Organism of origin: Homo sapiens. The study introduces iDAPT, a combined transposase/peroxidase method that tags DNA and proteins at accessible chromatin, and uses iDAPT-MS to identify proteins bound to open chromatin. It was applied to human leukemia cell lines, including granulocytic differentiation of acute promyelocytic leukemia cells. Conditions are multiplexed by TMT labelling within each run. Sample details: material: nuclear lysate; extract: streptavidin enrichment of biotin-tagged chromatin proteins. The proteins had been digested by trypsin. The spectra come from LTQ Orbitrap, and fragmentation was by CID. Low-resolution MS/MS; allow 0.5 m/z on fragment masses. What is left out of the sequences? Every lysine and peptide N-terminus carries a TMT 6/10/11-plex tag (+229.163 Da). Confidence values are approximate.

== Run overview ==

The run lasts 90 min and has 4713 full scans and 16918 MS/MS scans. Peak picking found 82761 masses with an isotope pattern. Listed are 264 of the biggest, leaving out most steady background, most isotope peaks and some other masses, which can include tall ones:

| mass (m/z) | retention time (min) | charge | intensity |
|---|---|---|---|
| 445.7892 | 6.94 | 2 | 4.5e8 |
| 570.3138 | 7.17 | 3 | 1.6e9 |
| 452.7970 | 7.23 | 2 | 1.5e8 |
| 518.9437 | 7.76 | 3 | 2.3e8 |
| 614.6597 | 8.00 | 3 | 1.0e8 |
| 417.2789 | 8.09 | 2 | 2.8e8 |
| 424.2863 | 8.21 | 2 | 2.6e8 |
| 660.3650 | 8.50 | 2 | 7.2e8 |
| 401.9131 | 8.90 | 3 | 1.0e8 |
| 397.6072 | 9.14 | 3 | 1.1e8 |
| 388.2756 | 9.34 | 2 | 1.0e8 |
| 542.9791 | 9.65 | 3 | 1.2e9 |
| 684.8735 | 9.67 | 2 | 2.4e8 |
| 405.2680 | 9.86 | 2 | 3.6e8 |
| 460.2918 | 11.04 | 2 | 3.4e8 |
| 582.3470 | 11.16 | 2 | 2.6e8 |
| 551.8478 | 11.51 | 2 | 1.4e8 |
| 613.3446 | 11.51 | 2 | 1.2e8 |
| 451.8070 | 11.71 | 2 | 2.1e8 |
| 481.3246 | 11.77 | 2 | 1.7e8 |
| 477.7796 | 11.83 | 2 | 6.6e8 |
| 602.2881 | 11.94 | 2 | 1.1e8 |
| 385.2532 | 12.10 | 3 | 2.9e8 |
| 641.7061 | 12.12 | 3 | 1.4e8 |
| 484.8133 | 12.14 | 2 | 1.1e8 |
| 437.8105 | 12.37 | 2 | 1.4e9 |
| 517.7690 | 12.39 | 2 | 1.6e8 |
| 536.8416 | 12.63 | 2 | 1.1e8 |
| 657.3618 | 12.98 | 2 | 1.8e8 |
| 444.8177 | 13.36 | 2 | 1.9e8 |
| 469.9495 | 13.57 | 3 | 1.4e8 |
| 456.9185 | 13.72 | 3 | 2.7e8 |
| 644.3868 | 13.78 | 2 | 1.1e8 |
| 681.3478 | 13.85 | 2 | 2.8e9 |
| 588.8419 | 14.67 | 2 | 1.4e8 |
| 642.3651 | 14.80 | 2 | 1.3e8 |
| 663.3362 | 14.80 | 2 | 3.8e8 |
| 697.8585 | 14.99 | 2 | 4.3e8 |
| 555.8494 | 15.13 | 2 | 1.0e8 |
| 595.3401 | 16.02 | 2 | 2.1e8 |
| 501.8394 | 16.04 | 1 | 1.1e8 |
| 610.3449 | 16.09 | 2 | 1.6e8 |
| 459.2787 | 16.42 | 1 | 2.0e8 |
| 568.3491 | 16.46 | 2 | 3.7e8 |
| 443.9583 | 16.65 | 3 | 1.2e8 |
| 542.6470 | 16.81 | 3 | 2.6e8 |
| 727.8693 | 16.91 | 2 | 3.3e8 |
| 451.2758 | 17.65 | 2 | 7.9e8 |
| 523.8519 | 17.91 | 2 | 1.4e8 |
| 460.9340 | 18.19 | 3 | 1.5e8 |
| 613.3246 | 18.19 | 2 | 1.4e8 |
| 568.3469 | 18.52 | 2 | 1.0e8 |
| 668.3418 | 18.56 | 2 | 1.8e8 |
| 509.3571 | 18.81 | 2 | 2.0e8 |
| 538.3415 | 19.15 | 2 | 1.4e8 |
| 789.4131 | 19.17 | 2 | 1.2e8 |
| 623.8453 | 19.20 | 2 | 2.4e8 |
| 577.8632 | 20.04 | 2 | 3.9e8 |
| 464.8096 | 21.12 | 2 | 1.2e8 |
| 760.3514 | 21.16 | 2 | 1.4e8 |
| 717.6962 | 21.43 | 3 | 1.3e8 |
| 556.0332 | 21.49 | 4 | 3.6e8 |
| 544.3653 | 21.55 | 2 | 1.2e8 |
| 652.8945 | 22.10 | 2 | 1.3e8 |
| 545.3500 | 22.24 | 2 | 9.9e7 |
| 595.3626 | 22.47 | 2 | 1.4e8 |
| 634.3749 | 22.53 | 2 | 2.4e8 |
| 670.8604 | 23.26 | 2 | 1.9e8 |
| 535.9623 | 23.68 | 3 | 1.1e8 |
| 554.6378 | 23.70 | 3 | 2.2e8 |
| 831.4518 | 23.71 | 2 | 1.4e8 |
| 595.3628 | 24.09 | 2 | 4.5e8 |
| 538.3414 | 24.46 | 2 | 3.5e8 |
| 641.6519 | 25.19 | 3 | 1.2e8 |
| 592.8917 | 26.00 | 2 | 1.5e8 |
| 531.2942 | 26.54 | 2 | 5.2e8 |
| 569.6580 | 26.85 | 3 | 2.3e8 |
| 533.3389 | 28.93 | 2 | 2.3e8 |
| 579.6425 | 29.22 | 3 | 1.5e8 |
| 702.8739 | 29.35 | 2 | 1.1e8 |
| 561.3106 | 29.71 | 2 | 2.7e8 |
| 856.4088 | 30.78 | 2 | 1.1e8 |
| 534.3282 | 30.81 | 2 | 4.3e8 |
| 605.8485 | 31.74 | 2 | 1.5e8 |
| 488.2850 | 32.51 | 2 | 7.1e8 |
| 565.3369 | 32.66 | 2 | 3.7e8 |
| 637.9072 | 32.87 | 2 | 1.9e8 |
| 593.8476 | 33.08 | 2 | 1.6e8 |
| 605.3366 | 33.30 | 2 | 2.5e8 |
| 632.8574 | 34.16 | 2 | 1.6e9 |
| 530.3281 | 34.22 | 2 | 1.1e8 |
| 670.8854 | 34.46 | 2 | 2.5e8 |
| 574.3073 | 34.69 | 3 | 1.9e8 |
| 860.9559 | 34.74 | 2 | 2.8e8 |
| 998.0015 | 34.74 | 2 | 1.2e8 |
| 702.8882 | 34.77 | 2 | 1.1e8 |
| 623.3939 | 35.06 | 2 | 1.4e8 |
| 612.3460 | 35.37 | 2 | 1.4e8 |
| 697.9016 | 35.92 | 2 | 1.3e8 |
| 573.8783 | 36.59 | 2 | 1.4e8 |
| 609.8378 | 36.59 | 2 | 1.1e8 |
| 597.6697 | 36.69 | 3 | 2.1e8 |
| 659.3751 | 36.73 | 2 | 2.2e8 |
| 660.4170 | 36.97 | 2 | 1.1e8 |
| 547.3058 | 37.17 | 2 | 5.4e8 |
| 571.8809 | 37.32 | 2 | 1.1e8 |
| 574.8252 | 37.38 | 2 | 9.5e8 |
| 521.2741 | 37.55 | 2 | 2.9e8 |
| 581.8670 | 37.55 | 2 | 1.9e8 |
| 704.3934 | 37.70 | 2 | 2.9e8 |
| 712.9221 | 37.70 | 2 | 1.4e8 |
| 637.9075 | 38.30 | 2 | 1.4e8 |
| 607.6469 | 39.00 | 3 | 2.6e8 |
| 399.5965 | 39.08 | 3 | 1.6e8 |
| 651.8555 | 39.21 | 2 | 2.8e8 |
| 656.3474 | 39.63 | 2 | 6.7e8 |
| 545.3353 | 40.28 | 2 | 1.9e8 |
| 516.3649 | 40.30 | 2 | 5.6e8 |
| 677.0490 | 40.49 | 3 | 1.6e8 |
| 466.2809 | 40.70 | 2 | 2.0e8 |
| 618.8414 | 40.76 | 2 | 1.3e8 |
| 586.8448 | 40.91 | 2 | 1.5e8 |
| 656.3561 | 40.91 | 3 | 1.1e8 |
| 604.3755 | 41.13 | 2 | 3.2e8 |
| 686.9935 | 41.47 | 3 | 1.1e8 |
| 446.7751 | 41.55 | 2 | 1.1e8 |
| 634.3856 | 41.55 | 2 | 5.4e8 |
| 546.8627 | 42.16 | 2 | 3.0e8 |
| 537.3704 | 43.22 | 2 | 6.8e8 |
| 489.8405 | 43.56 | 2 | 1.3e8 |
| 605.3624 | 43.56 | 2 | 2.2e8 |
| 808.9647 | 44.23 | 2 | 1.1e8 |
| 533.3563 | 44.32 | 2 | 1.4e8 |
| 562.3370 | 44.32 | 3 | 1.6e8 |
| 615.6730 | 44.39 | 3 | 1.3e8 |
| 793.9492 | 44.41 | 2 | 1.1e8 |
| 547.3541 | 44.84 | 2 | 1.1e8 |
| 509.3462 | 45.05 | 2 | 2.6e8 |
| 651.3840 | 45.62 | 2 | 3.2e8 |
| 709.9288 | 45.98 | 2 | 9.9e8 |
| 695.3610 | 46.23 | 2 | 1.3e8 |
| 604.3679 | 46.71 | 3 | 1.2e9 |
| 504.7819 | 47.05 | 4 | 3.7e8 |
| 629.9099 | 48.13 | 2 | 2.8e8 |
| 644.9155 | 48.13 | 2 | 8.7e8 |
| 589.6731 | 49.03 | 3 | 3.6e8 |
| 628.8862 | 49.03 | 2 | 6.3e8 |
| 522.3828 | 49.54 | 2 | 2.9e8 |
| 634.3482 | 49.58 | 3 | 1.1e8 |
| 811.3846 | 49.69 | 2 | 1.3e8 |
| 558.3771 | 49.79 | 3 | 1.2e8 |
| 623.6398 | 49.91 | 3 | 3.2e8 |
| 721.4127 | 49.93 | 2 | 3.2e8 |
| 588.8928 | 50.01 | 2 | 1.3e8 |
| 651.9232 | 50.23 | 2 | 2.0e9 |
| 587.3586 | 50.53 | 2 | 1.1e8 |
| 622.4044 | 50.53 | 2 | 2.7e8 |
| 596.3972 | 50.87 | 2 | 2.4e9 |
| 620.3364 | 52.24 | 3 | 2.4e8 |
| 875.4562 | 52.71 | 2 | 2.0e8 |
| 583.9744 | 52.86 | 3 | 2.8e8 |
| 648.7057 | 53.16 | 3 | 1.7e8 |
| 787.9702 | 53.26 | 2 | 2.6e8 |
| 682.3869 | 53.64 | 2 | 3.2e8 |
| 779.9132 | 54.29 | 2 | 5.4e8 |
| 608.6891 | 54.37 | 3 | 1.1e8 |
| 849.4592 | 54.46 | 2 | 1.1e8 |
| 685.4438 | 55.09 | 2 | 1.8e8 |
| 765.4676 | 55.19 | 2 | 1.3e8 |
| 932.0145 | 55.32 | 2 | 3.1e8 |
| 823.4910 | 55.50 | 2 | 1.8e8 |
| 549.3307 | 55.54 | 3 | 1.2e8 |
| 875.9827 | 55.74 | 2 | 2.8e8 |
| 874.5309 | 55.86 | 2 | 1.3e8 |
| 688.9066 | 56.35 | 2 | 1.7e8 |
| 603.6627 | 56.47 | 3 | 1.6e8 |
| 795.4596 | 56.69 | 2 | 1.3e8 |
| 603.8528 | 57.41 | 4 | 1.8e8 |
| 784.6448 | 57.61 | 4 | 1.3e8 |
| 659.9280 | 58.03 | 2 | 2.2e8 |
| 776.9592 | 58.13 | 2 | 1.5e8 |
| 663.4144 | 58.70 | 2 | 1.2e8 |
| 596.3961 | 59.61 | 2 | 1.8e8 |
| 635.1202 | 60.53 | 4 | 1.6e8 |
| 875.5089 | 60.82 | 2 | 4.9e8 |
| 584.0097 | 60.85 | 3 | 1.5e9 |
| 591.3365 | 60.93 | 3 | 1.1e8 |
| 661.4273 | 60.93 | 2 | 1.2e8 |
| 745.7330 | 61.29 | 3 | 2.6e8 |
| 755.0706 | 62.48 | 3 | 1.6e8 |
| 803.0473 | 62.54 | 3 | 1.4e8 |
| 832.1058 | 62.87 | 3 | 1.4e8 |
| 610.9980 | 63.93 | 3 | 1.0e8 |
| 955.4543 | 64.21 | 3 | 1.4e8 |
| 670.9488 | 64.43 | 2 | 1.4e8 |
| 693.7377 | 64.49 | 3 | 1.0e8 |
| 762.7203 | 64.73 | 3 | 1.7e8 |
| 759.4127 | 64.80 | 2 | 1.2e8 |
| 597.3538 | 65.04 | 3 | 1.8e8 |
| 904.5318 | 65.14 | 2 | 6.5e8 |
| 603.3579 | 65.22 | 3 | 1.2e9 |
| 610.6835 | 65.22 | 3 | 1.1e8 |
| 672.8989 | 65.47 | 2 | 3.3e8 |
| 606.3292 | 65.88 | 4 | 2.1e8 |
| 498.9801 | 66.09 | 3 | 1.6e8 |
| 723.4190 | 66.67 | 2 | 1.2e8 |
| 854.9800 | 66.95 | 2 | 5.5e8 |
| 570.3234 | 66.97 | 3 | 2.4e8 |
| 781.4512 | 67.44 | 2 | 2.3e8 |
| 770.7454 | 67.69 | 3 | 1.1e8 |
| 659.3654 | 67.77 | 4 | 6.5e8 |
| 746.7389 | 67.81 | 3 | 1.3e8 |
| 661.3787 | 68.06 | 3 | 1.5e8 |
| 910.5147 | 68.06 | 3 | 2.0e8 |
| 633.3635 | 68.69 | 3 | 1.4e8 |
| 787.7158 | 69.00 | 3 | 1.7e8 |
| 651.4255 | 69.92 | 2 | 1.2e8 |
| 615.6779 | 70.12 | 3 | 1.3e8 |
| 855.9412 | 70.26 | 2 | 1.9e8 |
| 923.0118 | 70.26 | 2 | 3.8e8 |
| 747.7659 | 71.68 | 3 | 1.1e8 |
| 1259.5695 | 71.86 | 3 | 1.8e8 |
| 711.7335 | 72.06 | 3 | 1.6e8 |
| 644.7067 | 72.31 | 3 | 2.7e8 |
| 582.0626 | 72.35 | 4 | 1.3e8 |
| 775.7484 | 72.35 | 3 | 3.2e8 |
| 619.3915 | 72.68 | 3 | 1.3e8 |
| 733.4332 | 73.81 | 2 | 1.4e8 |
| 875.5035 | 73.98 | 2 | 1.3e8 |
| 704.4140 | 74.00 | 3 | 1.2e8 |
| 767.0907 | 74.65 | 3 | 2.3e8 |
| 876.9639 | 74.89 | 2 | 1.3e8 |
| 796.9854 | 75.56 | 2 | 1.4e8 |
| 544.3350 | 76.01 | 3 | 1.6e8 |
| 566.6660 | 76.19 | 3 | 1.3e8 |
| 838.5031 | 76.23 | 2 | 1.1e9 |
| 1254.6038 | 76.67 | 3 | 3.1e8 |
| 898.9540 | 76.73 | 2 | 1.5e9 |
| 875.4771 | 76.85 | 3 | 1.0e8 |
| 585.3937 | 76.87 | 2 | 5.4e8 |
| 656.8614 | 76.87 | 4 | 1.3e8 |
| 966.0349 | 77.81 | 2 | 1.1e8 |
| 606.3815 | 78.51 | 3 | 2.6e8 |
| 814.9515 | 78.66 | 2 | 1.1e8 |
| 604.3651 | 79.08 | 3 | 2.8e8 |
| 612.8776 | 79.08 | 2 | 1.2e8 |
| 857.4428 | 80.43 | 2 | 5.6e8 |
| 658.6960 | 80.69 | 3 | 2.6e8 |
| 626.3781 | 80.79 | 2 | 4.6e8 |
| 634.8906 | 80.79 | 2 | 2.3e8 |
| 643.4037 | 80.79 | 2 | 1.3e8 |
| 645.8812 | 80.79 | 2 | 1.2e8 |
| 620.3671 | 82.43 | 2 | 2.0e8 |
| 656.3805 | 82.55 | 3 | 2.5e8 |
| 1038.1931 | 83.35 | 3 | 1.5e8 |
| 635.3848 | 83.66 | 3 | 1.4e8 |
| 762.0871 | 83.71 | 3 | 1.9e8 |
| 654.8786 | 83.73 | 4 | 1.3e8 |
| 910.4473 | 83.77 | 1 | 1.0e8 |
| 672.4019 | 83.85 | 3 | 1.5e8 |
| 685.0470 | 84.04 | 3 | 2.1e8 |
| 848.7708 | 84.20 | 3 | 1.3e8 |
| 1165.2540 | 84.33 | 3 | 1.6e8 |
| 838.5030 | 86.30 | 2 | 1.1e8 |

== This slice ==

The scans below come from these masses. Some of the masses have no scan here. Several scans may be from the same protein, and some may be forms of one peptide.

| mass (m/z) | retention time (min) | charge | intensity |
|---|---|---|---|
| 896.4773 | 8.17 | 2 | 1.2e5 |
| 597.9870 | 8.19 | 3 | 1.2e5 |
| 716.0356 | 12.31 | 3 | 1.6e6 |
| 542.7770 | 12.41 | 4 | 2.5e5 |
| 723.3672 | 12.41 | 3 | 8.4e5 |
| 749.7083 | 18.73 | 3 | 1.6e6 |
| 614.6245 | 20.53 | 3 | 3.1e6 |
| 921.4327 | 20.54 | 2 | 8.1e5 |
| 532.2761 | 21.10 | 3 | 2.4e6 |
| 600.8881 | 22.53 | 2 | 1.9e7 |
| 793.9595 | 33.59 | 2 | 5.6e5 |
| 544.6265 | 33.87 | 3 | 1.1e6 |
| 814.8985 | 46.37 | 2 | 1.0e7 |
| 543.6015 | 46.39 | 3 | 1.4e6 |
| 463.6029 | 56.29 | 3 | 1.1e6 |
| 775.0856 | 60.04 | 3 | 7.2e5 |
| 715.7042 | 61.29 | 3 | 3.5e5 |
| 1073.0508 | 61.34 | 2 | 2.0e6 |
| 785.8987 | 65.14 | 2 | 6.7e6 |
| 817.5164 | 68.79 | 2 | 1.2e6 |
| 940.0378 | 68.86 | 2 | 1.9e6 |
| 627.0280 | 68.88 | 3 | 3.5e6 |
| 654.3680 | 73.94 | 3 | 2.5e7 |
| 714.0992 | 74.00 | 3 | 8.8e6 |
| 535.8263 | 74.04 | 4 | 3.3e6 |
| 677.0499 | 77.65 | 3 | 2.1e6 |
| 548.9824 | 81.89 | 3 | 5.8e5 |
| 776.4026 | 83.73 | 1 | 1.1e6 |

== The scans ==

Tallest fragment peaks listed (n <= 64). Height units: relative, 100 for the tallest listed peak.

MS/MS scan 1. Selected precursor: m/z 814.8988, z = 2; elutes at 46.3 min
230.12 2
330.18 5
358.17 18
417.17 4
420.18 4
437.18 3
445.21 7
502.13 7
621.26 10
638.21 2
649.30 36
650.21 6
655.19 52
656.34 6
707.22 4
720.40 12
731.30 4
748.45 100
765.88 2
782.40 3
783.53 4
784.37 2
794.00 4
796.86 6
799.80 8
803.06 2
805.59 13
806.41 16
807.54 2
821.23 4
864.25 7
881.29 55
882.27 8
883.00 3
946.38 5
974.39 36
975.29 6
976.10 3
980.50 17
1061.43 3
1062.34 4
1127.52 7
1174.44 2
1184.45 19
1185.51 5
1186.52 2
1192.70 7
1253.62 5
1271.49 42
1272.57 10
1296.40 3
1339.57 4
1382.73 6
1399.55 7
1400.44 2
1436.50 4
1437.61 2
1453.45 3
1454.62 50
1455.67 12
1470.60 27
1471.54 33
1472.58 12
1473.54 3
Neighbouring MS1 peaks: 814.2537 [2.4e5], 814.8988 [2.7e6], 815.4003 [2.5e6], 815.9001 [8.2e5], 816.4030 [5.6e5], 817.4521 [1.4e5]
Ranking:
- QSGFVPESMFDR, 99%
Ion assignments:
437.18  y3
655.19  y5
881.29  y7
980.50  y8
1127.52  y9
1184.45  y10
1271.49  y11
358.17  b1
445.21  b2
502.13  b3
649.30  b4
748.45  b5
974.39  b7
1061.43  b8
1339.57  b10
1454.62  b11
420.18  y3-NH3
638.21  y5-NH3
864.25  y7-NH3
1253.62  y11-H2O
731.30  b5-NH3
1174.44  b9-H2O
330.18  a1
417.17  a2
621.26  a4
720.40  a5
805.59  precursor-H2O^2
650.21  b4 13C
656.34  y5 13C
882.27  y7 13C
975.29  b7 13C
1185.51  y10 13C
1272.57  y11 13C
1455.67  b11 13C

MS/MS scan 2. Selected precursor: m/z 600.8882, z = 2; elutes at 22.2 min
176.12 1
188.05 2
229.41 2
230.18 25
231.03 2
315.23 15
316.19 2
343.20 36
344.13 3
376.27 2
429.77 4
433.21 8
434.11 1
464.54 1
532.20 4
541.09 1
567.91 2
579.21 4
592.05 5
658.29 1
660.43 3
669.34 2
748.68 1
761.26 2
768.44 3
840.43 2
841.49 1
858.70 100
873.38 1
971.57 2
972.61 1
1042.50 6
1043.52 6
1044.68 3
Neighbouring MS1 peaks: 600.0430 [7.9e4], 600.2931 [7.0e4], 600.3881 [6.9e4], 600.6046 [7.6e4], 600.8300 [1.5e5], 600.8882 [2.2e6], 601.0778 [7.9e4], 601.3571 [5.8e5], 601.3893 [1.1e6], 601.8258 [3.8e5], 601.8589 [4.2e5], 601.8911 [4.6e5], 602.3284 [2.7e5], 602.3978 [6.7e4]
Ranking:
- IPTQVGK, 99%
Ion assignments:
376.27  y1
433.21  y2
532.20  y3
660.43  y4
858.70  y6
429.77  y6^2
343.20  b1
669.34  b4
768.44  b5
840.43  y6-H2O
315.23  a1
592.05  precursor-H2O^2
434.11  y2 13C

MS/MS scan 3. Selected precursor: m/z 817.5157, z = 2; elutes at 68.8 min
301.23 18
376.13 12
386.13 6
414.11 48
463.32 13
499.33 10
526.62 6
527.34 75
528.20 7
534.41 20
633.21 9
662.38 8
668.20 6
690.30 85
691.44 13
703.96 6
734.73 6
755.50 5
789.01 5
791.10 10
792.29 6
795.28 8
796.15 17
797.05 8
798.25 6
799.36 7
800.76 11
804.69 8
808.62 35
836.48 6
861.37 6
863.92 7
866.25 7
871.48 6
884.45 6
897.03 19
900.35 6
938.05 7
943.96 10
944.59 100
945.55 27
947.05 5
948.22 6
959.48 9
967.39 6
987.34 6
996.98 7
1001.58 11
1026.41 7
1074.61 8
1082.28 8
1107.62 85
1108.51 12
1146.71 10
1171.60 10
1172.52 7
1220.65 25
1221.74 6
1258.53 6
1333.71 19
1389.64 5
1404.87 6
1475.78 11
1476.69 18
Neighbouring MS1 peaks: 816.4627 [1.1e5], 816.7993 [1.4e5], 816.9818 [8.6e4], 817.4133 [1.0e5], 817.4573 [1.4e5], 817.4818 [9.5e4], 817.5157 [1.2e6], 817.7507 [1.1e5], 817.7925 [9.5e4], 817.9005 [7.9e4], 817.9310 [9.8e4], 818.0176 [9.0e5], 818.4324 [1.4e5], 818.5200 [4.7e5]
Ranking:
- ALIYPLTVASK, 99%
Ion assignments:
376.13  y1
463.32  y2
534.41  y3
633.21  y4
944.59  y7
1107.62  y8
1220.65  y9
1333.71  y10
301.23  b1
414.11  b2
527.34  b3
690.30  b4
900.35  b6
1001.58  b7
1171.60  b9
1258.53  b10
386.13  a2
499.33  a3
662.38  a4
808.62  precursor-H2O^2
528.20  b3 13C
691.44  b4 13C
945.55  y7 13C
1108.51  y8 13C
1172.52  b9 13C
1221.74  y9 13C

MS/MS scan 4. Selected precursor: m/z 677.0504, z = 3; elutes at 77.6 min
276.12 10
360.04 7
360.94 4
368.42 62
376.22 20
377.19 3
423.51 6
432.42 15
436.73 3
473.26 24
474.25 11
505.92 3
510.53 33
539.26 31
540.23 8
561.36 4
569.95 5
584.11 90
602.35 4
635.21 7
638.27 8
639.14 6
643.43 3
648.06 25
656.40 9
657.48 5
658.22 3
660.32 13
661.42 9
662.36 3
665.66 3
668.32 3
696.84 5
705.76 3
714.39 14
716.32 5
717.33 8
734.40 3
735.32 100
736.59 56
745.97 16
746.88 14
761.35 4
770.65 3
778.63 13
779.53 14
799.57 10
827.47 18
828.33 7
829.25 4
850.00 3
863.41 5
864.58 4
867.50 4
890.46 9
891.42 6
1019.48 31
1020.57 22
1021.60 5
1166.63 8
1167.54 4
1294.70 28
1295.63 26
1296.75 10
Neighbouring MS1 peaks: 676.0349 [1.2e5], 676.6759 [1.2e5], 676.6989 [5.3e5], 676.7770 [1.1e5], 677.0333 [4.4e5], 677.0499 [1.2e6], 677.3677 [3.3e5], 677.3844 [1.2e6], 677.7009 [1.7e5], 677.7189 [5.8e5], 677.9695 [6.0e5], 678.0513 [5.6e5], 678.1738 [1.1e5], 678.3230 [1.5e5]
Ranking:
- IFAVTEEFQPVYK, 99%
Ion assignments:
376.22  y1
539.26  y2
638.27  y3
735.32  y4
368.42  y4^2
863.41  y5
432.42  y5^2
505.92  y6^2
660.32  b4
890.46  b6
1019.48  b7
510.53  b7^2
1166.63  b8
584.11  b8^2
1294.70  b9
648.06  b9^2
745.97  b11^2
827.47  b12^2
717.33  y4-H2O
473.26  b2-NH3
436.73  b6-H2O^2
377.19  y1 13C
540.23  y2 13C
891.42  b6 13C
1020.57  b7 13C
1167.54  b8 13C
1295.63  b9 13C

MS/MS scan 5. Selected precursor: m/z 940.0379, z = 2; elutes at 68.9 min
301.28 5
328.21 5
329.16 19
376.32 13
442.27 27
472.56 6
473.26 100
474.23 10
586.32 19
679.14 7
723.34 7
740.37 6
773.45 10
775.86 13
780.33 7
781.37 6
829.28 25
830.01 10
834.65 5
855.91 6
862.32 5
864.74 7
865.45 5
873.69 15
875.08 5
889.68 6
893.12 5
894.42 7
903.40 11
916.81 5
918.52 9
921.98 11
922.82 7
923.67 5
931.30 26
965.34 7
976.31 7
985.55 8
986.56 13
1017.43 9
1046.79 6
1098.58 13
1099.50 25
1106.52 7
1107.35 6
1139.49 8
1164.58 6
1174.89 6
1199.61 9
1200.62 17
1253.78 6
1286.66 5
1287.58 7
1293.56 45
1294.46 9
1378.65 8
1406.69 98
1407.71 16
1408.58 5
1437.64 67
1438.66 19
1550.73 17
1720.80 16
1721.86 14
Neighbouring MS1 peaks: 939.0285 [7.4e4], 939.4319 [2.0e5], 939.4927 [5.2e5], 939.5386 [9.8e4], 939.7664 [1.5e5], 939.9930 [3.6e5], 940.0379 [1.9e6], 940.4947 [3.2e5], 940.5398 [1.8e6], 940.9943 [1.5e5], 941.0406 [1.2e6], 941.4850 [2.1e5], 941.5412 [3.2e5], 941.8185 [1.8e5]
Ranking:
- VLPSNYNFEIPK, 99%
Ion assignments:
376.32  y1
473.26  y2
586.32  y3
862.32  y5
1139.49  y7
1437.64  y10
1550.73  y11
775.86  y11^2
329.16  b1
442.27  b2
740.37  b5
903.40  b6
1017.43  b7
1164.58  b8
1293.56  b9
1406.69  b10
723.34  b5-NH3
301.28  a1
1378.65  a10
931.30  precursor-H2O^2
474.23  y2 13C
1294.46  b9 13C
1407.71  b10 13C
1438.66  y10 13C

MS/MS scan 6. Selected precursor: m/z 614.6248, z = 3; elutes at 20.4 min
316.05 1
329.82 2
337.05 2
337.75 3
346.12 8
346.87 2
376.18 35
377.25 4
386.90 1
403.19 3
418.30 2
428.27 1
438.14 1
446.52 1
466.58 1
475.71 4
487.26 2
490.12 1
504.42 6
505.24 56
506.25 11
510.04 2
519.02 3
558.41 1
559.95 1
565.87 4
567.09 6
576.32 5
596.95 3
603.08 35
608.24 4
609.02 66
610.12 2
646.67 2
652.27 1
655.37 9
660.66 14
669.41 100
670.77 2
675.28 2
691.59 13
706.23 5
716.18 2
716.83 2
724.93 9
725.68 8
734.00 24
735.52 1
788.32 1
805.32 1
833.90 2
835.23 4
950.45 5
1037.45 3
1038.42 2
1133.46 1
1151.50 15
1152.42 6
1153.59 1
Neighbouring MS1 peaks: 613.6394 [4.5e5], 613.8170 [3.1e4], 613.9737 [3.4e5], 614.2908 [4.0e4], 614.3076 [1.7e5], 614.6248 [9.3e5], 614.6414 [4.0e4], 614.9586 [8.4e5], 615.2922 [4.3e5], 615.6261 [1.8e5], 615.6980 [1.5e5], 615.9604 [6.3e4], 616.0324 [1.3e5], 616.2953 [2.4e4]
Ranking:
- MESEEDSNWEK, 99%
Ion assignments:
376.18  y1
505.24  y2
691.59  y3
346.12  y3^2
403.19  y4^2
504.42  y6^2
706.23  b4
835.23  b5
950.45  b6
475.71  b6^2
1037.45  b7
1151.50  b8
576.32  b8^2
669.41  b9^2
734.00  b10^2
724.93  b10-H2O^2
660.66  b9-H2O^2 or b9-NH3^2
377.25  y1 13C
506.25  y2 13C
1038.42  b7 13C
1152.42  b8 13C

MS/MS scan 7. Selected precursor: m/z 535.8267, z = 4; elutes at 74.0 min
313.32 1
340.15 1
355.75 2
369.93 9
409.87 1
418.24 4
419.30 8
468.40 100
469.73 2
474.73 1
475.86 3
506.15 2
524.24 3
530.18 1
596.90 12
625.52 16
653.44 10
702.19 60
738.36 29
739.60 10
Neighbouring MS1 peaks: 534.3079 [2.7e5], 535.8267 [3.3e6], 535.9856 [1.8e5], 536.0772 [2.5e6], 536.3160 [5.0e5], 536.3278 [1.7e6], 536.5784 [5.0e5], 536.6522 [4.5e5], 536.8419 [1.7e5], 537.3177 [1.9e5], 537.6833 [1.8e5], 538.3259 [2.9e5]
Ranking:
- PSPNIPIELIPHINK, 90%
Ion assignments:
419.30  y5^2
475.86  y6^2
596.90  y8^2
653.44  y9^2
702.19  y10^2
468.40  y10^3
506.15  y11^3
625.52  b4
738.36  b5
369.93  b5^2
418.24  b6^2

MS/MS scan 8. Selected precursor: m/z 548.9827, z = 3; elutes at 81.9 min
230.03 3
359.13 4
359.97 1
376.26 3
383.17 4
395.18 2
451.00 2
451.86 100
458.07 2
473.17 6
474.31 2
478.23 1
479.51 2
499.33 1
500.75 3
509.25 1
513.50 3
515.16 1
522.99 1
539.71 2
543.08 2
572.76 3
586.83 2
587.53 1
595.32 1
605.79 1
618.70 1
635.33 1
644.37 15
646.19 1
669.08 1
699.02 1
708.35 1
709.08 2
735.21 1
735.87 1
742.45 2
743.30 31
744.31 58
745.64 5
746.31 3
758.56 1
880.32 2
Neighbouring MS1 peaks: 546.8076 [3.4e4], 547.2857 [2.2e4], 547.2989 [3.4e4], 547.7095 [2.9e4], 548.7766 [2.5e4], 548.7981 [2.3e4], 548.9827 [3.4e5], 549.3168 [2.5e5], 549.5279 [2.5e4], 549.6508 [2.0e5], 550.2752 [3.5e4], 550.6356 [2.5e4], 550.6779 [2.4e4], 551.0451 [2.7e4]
Ranking: unassigned

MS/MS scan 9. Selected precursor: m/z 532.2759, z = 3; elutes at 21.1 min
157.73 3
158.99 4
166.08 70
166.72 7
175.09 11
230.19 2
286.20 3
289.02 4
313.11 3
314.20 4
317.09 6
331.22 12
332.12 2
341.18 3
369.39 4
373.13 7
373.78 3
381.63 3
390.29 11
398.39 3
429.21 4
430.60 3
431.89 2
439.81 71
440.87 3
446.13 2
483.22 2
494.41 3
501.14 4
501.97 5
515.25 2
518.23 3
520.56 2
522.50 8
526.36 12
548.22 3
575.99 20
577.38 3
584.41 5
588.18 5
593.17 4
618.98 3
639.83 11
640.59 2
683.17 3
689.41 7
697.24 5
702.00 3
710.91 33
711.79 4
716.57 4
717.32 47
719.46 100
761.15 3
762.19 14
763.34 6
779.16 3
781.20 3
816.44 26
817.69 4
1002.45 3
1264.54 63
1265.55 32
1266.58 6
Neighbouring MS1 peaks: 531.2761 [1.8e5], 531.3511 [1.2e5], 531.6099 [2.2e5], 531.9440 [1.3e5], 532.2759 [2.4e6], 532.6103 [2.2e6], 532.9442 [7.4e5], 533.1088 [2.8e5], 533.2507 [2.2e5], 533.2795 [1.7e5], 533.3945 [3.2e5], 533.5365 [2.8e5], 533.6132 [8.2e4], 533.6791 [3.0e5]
Ranking:
- SPSSEVWFDRR, 99%
Ion assignments:
175.09  y1
331.22  y2
166.08  y2^2
446.13  y3
390.29  y5^2
439.81  y6^2
639.83  y10^2
317.09  b1
717.32  b5
816.44  b6
1002.45  b7
1264.54  b9
710.91  b10^2
314.20  y2-NH3
429.21  y3-NH3
483.22  b3-H2O
526.36  precursor-H2O^3
158.99  W immonium
1265.55  b9 13C

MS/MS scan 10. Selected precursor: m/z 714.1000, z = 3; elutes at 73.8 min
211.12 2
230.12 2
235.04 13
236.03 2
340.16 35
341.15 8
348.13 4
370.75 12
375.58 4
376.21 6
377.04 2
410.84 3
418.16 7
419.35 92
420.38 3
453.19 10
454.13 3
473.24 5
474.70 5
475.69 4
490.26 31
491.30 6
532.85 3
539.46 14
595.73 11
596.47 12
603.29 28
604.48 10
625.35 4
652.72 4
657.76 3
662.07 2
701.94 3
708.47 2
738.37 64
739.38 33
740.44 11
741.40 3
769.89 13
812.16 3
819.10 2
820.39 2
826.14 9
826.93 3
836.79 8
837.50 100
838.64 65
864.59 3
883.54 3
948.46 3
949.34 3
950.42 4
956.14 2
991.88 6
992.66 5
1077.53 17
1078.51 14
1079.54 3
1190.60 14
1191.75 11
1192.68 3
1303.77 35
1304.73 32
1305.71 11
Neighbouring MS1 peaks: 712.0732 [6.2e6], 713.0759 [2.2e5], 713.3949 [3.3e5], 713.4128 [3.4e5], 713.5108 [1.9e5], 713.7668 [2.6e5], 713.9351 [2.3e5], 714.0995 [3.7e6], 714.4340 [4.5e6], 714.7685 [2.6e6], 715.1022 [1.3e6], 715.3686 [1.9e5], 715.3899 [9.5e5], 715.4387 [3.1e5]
The same neutral mass as scan 7, in a different charge state and at about the same time. Recurring here: scan 7's b4, b5, y5^2 and y10^2.
Ranking:
- PSPNIPIELIPHINK, 99%
Ion assignments:
376.21  y1
490.26  y2
603.29  y3
740.44  y4
370.75  y4^2
837.50  y5
419.35  y5^2
950.42  y6
701.94  y10^2
625.35  b4
738.37  b5
948.46  b7
474.70  b7^2
1077.53  b8
539.46  b8^2
1190.60  b9
595.73  b9^2
1303.77  b10
769.89  b12^2
826.14  b13^2
473.24  y2-NH3
820.39  y5-NH3
491.30  y2 13C
604.48  y3 13C
739.38  b5 13C
741.40  y4 13C
838.64  y5 13C
949.34  b7 13C
1078.51  b8 13C
1191.75  b9 13C
1304.73  b10 13C

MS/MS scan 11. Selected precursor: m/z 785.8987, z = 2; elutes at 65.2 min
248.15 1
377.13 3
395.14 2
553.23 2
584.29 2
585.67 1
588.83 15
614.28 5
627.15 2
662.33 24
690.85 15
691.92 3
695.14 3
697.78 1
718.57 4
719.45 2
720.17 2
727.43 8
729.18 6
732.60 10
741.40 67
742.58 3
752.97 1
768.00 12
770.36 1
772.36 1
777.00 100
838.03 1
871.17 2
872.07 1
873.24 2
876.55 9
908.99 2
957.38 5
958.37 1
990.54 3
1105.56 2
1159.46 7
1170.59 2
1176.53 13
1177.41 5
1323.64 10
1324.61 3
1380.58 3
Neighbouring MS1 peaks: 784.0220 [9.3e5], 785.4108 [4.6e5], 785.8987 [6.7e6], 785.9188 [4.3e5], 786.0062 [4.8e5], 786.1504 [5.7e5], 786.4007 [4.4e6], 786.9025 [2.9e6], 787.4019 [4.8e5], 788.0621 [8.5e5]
Ranking:
- LGDVYVNDAFGTA, 99%
Ion assignments:
248.15  y3
395.14  y4
695.14  y7
957.38  y9
614.28  b4
876.55  b6
990.54  b7
1105.56  b8
1176.53  b9
1323.64  b10
1380.58  b11
377.13  y4-H2O
1159.46  b9-NH3
777.00  precursor-H2O^2
958.37  y9 13C
1177.41  b9 13C
1324.61  b10 13C

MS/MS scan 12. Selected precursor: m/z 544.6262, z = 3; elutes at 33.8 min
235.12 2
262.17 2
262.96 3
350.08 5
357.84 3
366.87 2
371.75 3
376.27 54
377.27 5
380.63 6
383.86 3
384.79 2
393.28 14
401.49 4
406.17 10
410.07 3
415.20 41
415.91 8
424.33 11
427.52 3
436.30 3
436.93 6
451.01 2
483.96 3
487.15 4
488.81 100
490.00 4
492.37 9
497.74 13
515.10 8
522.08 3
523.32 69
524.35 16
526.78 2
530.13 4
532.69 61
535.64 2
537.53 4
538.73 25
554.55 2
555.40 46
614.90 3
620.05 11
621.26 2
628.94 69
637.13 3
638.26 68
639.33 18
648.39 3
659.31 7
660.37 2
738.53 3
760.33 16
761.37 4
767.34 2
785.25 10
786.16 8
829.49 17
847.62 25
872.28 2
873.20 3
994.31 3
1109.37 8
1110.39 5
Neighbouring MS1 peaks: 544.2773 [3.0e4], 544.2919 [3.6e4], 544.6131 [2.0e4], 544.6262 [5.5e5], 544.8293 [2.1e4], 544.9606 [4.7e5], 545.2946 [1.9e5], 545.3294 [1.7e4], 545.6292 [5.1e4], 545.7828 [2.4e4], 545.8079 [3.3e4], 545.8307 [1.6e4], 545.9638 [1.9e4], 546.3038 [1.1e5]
Ranking:
- ATQETSFDFK, 99%
Ion assignments:
376.27  y1
523.32  y2
638.26  y3
785.25  y4
393.28  y4^2
872.28  y5
436.93  y5^2
487.15  y6^2
530.13  b3
659.31  b4
760.33  b5
380.63  b5^2
847.62  b6
424.33  b6^2
994.31  b7
497.74  b7^2
1109.37  b8
555.40  b8^2
628.94  b9^2
767.34  y4-H2O
829.49  b6-H2O
415.20  b6-H2O^2
488.81  b7-H2O^2
538.73  precursor-H2O^3
377.27  y1 13C
524.35  y2 13C
639.33  y3 13C
660.37  b4 13C
761.37  b5 13C
1110.39  b8 13C

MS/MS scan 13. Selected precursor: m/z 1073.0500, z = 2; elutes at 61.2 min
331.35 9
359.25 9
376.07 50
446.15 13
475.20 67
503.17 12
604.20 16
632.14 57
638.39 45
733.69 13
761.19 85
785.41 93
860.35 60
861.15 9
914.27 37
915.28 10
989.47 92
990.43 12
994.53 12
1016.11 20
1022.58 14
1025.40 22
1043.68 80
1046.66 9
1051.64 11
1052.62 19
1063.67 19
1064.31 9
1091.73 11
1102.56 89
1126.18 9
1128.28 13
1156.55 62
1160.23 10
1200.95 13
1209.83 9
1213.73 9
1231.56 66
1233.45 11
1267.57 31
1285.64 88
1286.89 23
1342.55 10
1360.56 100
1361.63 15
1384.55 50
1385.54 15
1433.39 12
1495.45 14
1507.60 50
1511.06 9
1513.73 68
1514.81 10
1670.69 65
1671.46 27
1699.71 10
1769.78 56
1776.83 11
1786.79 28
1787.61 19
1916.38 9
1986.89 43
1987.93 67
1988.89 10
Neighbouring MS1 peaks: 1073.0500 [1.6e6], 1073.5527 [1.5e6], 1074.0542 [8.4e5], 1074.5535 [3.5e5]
Ranking:
- ESGEEVEIEEFYVK, 99%
Ion assignments:
376.07  y1
638.39  y3
785.41  y4
914.27  y5
1043.68  y6
1156.55  y7
1285.64  y8
1384.55  y9
1513.73  y10
1699.71  y12
1786.79  y13
446.15  b2
503.17  b3
632.14  b4
761.19  b5
860.35  b6
989.47  b7
1102.56  b8
1231.56  b9
1360.56  b10
1507.60  b11
1670.69  b12
1769.78  b13
1025.40  y6-H2O
1342.55  b10-H2O
604.20  a4
359.25  b1 or y1-NH3
475.20  a3 or y2
1064.31  precursor-H2O^2
861.15  b6 13C
915.28  y5 13C
990.43  b7 13C
1361.63  b10 13C
1385.54  y9 13C
1514.81  y10 13C
1787.61  y13 13C

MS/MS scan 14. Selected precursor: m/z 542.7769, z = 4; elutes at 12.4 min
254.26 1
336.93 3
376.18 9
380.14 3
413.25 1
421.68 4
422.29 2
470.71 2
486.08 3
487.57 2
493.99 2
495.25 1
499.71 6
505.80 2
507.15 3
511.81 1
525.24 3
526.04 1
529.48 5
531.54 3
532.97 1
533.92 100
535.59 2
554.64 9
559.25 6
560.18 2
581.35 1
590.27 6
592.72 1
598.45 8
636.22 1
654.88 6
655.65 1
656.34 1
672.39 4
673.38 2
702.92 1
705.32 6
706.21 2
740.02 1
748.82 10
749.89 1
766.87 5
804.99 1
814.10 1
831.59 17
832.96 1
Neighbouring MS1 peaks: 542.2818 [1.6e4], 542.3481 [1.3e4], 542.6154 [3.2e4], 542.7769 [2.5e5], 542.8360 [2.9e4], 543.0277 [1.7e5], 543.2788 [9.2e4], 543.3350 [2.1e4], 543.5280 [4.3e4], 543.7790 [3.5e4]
Ranking:
- SNGALSTEEREEEMK, 99%
Ion assignments:
376.18  y1
507.15  y2
590.27  y7^2
654.88  y8^2
705.32  y9^2
748.82  y10^2
559.25  b4
672.39  b5
766.87  b12^2
831.59  b13^2
421.68  b7-H2O^2
560.18  b4 13C
673.38  b5 13C

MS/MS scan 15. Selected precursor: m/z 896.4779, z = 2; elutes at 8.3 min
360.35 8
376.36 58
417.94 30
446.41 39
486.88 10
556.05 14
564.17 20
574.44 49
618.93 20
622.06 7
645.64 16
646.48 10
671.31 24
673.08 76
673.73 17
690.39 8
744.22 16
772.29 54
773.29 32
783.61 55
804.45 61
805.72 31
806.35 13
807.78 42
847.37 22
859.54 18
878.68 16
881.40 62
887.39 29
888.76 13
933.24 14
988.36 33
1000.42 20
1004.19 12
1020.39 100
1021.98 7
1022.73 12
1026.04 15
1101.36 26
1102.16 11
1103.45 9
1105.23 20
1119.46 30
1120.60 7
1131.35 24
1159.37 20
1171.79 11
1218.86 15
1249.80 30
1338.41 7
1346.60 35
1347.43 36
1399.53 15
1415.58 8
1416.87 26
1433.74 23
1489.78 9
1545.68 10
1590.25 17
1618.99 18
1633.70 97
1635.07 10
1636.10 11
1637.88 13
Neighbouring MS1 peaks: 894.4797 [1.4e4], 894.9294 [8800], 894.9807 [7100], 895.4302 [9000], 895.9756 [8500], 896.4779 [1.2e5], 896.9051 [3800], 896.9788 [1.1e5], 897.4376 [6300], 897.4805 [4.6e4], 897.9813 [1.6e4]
Ranking:
- ESQVVSENGQEK, 99%
Ion assignments:
376.36  y1
690.39  y4
804.45  y5
933.24  y6
1020.39  y7
1119.46  y8
1346.60  y10
1433.74  y11
446.41  b2
574.44  b3
673.08  b4
772.29  b5
859.54  b6
988.36  b7
1159.37  b9
1415.58  y11-H2O
556.05  b3-H2O
1399.53  b11-NH3
887.39  precursor-H2O^2
773.29  b5 13C
1120.60  y8 13C

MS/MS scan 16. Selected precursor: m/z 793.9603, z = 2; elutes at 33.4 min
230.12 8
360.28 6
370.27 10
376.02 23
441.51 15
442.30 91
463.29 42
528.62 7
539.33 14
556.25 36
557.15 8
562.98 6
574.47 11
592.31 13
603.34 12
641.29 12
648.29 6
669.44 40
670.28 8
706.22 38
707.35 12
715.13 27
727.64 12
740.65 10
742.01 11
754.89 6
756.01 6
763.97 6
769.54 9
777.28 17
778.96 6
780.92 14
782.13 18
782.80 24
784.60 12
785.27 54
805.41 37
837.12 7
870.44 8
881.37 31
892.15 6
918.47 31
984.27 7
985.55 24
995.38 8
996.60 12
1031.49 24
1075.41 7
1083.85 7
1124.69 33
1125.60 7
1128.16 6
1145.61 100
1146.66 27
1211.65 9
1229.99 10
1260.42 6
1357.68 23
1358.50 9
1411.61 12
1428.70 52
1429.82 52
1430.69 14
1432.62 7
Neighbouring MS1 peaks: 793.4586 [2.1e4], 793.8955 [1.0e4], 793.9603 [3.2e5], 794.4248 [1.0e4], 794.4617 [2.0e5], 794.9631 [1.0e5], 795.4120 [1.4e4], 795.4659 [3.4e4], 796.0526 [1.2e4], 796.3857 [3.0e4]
Ranking:
- PDNILVNESK, 99%
Ion assignments:
376.02  y1
463.29  y2
592.31  y3
706.22  y4
805.41  y5
918.47  y6
1031.49  y7
1145.61  y8
442.30  b2
556.25  b3
669.44  b4
881.37  b6
995.38  b7
1124.69  b8
1211.65  b9
539.33  b3-NH3
641.29  a4
785.27  precursor-H2O^2
557.15  b3 13C
670.28  b4 13C
707.35  y4 13C
1125.60  b8 13C
1146.66  y8 13C

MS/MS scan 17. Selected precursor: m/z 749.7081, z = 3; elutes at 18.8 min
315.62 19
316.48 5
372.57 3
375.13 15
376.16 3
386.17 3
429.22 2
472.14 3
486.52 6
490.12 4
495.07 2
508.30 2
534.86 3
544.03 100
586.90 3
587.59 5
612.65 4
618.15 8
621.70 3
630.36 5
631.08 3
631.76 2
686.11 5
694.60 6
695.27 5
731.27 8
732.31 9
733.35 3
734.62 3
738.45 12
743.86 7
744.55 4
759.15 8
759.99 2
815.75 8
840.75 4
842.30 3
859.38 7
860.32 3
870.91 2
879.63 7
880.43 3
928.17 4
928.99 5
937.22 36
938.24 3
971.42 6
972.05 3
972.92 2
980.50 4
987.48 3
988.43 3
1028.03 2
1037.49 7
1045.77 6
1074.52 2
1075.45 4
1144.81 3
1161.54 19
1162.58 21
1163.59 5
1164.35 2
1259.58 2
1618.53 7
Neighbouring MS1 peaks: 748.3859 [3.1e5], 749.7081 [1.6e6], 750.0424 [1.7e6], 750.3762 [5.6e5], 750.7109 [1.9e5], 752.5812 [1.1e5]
Ranking:
- REDNLNDSSQQLQDSLR, 99%
Ion assignments:
375.13  y3
490.12  y4
618.15  y5
731.27  y6
859.38  y7
987.48  y8
1074.52  y9
1161.54  y10
386.17  b1
315.62  b3^2
372.57  b4^2
429.22  b5^2
971.42  b6
544.03  b7^2
759.15  b11^2
815.75  b12^2
937.22  b14^2
980.50  b15^2
472.14  y4-H2O
376.16  y3 13C
860.32  y7 13C

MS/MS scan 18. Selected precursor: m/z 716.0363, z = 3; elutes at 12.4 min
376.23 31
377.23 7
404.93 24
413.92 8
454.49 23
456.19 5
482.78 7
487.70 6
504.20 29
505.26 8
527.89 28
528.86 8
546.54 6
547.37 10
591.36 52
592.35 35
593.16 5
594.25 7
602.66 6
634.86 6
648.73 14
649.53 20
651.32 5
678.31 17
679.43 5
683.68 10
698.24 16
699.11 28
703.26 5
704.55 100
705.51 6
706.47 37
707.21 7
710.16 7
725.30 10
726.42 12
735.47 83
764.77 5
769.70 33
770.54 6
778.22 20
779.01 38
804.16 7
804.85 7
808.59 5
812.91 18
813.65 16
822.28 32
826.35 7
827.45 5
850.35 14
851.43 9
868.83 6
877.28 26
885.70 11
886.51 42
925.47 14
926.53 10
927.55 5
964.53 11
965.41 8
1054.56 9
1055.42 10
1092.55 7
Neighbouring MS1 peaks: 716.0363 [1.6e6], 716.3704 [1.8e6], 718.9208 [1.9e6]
Ranking:
- HNLMTVEQNN[Deamidated]GSSQK, 98%
Ion assignments:
376.23  y1
504.20  y2
591.36  y3
678.31  y4
735.47  y5
850.35  y6
964.53  y7
482.78  y7^2
1092.55  y8
594.25  b3
725.30  b4
826.35  b5
413.92  b5^2
925.47  b6
1054.56  b7
527.89  b7^2
648.73  b9^2
706.47  b10^2
778.22  b12^2
822.28  b13^2
812.91  b13-H2O^2
377.23  y1 13C
505.26  y2 13C
679.43  y4 13C
851.43  y6 13C
926.53  b6 13C
965.41  y7 13C

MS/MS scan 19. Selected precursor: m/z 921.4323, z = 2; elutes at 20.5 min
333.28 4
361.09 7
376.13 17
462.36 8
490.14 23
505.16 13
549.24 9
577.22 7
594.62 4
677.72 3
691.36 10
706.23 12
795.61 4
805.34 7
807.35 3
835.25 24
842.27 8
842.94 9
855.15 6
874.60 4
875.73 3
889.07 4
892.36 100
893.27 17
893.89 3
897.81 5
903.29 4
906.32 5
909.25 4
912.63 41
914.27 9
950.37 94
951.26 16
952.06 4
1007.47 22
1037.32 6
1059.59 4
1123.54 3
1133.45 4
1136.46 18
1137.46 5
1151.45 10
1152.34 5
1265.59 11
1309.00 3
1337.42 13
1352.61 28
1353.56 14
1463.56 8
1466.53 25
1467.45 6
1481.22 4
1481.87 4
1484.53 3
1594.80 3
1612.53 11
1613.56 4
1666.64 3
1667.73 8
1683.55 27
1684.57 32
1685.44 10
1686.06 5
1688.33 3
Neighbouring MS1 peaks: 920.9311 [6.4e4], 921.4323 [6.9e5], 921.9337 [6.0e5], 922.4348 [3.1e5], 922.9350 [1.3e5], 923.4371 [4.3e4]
The same neutral mass as scan 6, at another charge and at about the same time. The peaks in common include that scan's b4, b5, b6, b7, b8, y1, y2 and y3.
Ranking:
- MESEEDSNWEK, 99%
Ion assignments:
376.13  y1
505.16  y2
691.36  y3
805.34  y4
892.36  y5
1007.47  y6
1136.46  y7
1265.59  y8
1352.61  y9
361.09  b1
490.14  b2
577.22  b3
706.23  b4
835.25  b5
950.37  b6
1037.32  b7
1151.45  b8
1337.42  b9
1466.53  b10
1463.56  y10-H2O
1133.45  b8-H2O
333.28  a1
549.24  a3
807.35  a5
912.63  precursor-H2O^2
893.27  y5 13C
951.26  b6 13C
1137.46  y7 13C
1152.34  b8 13C
1353.56  y9 13C
1467.45  b10 13C

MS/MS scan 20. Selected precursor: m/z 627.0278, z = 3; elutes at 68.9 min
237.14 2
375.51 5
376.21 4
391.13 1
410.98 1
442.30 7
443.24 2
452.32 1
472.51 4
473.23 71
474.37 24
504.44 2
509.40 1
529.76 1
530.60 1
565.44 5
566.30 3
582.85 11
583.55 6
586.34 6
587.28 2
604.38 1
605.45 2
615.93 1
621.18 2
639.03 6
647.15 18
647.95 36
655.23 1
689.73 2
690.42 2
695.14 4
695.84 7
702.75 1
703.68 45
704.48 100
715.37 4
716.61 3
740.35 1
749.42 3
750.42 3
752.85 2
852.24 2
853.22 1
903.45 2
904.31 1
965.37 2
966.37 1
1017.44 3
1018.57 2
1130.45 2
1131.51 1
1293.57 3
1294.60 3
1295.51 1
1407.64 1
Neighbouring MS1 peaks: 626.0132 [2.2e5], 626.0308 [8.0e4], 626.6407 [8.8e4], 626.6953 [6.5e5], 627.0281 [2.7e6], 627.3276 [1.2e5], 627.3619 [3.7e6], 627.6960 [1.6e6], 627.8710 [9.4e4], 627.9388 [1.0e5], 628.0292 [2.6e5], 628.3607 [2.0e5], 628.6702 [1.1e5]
Same neutral mass as scan 5, in a different charge state and at about the same time. The peaks in common include scan 5's b2, b6, b7, b9, y1, y2 and y3.
Ranking:
- VLPSNYNFEIPK, 99%
Ion assignments:
376.21  y1
473.23  y2
586.34  y3
715.37  y4
442.30  b2
903.45  b6
1017.44  b7
582.85  b8^2
1293.57  b9
647.15  b9^2
703.68  b10^2
752.85  b11^2
443.24  b2 13C
474.37  y2 13C
587.28  y3 13C
1018.57  b7 13C

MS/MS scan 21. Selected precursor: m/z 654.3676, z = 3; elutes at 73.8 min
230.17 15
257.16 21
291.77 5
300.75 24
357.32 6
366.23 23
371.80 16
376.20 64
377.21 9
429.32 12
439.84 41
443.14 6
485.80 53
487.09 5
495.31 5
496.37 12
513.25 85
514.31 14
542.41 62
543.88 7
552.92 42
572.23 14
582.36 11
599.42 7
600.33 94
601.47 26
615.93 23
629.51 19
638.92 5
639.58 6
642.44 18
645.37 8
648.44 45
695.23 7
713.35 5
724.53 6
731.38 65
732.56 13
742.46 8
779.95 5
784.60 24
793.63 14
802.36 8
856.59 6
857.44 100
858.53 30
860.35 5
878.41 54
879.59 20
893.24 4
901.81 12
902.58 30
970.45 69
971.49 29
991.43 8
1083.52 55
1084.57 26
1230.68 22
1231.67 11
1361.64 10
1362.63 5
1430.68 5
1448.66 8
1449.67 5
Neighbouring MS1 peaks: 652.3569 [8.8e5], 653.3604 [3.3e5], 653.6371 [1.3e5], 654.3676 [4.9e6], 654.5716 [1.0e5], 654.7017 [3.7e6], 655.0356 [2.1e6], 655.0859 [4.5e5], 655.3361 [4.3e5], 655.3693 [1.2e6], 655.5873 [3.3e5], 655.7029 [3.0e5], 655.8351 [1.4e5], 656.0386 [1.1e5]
Ranking:
- NVEGLDLLFMSHK, 99%
Ion assignments:
376.20  y1
513.25  y2
257.16  y2^2
600.33  y3
300.75  y3^2
731.38  y4
366.23  y4^2
878.41  y5
439.84  y5^2
991.43  y6
496.37  y6^2
552.92  y7^2
695.23  y10^2
443.14  b2
572.23  b3
742.46  b5
371.80  b5^2
857.44  b6
429.32  b6^2
970.45  b7
485.80  b7^2
1083.52  b8
542.41  b8^2
1230.68  b9
615.93  b9^2
1361.64  b10
1448.66  b11
793.63  b12^2
495.31  y2-H2O
582.36  y3-H2O
713.35  y4-H2O
860.35  y5-H2O
543.88  y7-H2O^2
1430.68  b11-H2O
784.60  b12-H2O^2
648.44  precursor-H2O^3
377.21  y1 13C
514.31  y2 13C
601.47  y3 13C
732.56  y4 13C
858.53  b6 13C
879.59  y5 13C
971.49  b7 13C
1084.57  b8 13C
1231.67  b9 13C
1362.63  b10 13C
1449.67  b11 13C

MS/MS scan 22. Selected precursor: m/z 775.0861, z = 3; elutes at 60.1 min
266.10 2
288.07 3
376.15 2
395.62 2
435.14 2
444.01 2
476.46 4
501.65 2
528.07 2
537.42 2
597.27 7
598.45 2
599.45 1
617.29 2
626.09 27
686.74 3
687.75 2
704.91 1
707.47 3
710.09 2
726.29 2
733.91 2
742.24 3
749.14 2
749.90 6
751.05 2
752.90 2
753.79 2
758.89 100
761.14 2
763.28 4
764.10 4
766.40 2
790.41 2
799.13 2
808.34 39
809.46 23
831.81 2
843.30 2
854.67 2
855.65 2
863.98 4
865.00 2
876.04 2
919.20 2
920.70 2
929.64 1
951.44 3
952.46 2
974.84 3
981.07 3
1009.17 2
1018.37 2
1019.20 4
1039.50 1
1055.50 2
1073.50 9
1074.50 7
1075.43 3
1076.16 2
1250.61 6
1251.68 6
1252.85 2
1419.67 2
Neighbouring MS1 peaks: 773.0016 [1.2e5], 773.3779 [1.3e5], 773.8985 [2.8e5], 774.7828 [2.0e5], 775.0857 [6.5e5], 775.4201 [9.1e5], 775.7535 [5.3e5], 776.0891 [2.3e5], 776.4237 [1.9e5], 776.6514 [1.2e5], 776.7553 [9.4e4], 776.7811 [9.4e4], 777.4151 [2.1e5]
Ranking:
- TGFTATPPAPDSPQEPLVLR, 90%
Ion assignments:
288.07  y2
597.27  y5
951.44  y8
1250.61  y11
626.09  y11^2
710.09  y13^2
758.89  y14^2
808.34  b6
1073.50  b9
686.74  b12^2
863.98  b15^2
598.45  y5 13C
809.46  b6 13C
952.46  y8 13C
1074.50  b9 13C

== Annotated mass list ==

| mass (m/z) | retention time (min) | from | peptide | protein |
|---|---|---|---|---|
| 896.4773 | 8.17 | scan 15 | ESQVVSENGQEK | CHD7 |
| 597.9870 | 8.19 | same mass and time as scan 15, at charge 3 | ESQVVSENGQEK | CHD7 |
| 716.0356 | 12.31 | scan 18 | HNLMTVEQNN[Deamidated]GSSQK | PRP4K |
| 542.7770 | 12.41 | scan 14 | SNGALSTEEREEEMK | ERC1 |
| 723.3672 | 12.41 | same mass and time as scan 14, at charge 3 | SNGALSTEEREEEMK | ERC1 |
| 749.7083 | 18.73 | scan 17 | REDNLNDSSQQLQDSLR | ERC1 |
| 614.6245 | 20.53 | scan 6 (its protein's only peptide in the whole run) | MESEEDSNWEK | GOLPH3L (rests on one peptide) |
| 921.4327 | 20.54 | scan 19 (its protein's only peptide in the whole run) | MESEEDSNWEK | GOLPH3L (rests on one peptide) |
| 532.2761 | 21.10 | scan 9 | SPSSEVWFDRR | MTOR |
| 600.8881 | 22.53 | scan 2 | IPTQVGK | RAB11FIP1 |
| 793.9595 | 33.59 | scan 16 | PDNILVNESK | PRP4K |
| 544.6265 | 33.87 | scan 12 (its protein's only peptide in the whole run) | ATQETSFDFK | NEPRO (rests on one peptide) |
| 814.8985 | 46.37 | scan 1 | QSGFVPESMFDR | CHD7 |
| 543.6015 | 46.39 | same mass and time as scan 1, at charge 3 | QSGFVPESMFDR | CHD7 |
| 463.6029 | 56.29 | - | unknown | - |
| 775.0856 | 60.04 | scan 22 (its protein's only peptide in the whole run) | TGFTATPPAPDSPQEPLVLR | TMUB1 (rests on one peptide) |
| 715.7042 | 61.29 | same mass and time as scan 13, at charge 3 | ESGEEVEIEEFYVK | CHD7 |
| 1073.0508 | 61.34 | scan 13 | ESGEEVEIEEFYVK | CHD7 |
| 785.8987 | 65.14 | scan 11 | LGDVYVNDAFGTA | PGK1 (or a close relative) |
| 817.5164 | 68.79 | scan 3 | ALIYPLTVASK | MTOR |
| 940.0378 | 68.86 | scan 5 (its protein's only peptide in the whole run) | VLPSNYNFEIPK | DPH1 (rests on one peptide) |
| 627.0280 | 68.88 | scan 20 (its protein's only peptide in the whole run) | VLPSNYNFEIPK | DPH1 (rests on one peptide) |
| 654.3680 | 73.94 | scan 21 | NVEGLDLLFMSHK | CHD7 |
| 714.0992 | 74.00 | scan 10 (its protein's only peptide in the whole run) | PSPNIPIELIPHINK | CEP170 (rests on one peptide) |
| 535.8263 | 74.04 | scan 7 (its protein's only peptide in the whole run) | PSPNIPIELIPHINK | CEP170 (rests on one peptide) |
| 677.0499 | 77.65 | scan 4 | IFAVTEEFQPVYK | ITGB1 |
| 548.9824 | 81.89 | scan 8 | unknown | - |
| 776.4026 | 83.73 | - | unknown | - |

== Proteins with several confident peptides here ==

- Scans 1, 13, 15 and 21: 4 peptides of Chromodomain-helicase-DNA-binding protein 7 (CHD7, Q9P2D1). These scans cover residues 816-829, 2429-2440, 2518-2530 and 2691-2702 of its 2997 residues.
- Scans 3 and 9: 2 peptides of Serine/threonine-protein kinase mTOR (MTOR, P42345). These scans cover residues 1971-1981 and 2307-2317 of its 2549 residues.
- Scans 14 and 17: 2 peptides of ELKS/Rab6-interacting/CAST family member 1 (ERC1, Q8IUD2). These scans cover residues 410-424 and 817-833 of its 1116 residues.
- Scans 16 and 18: 2 peptides of Serine/threonine-protein kinase PRP4 homolog (PRP4K, Q13523). These scans cover residues 611-625 and 818-827 of its 1007 residues.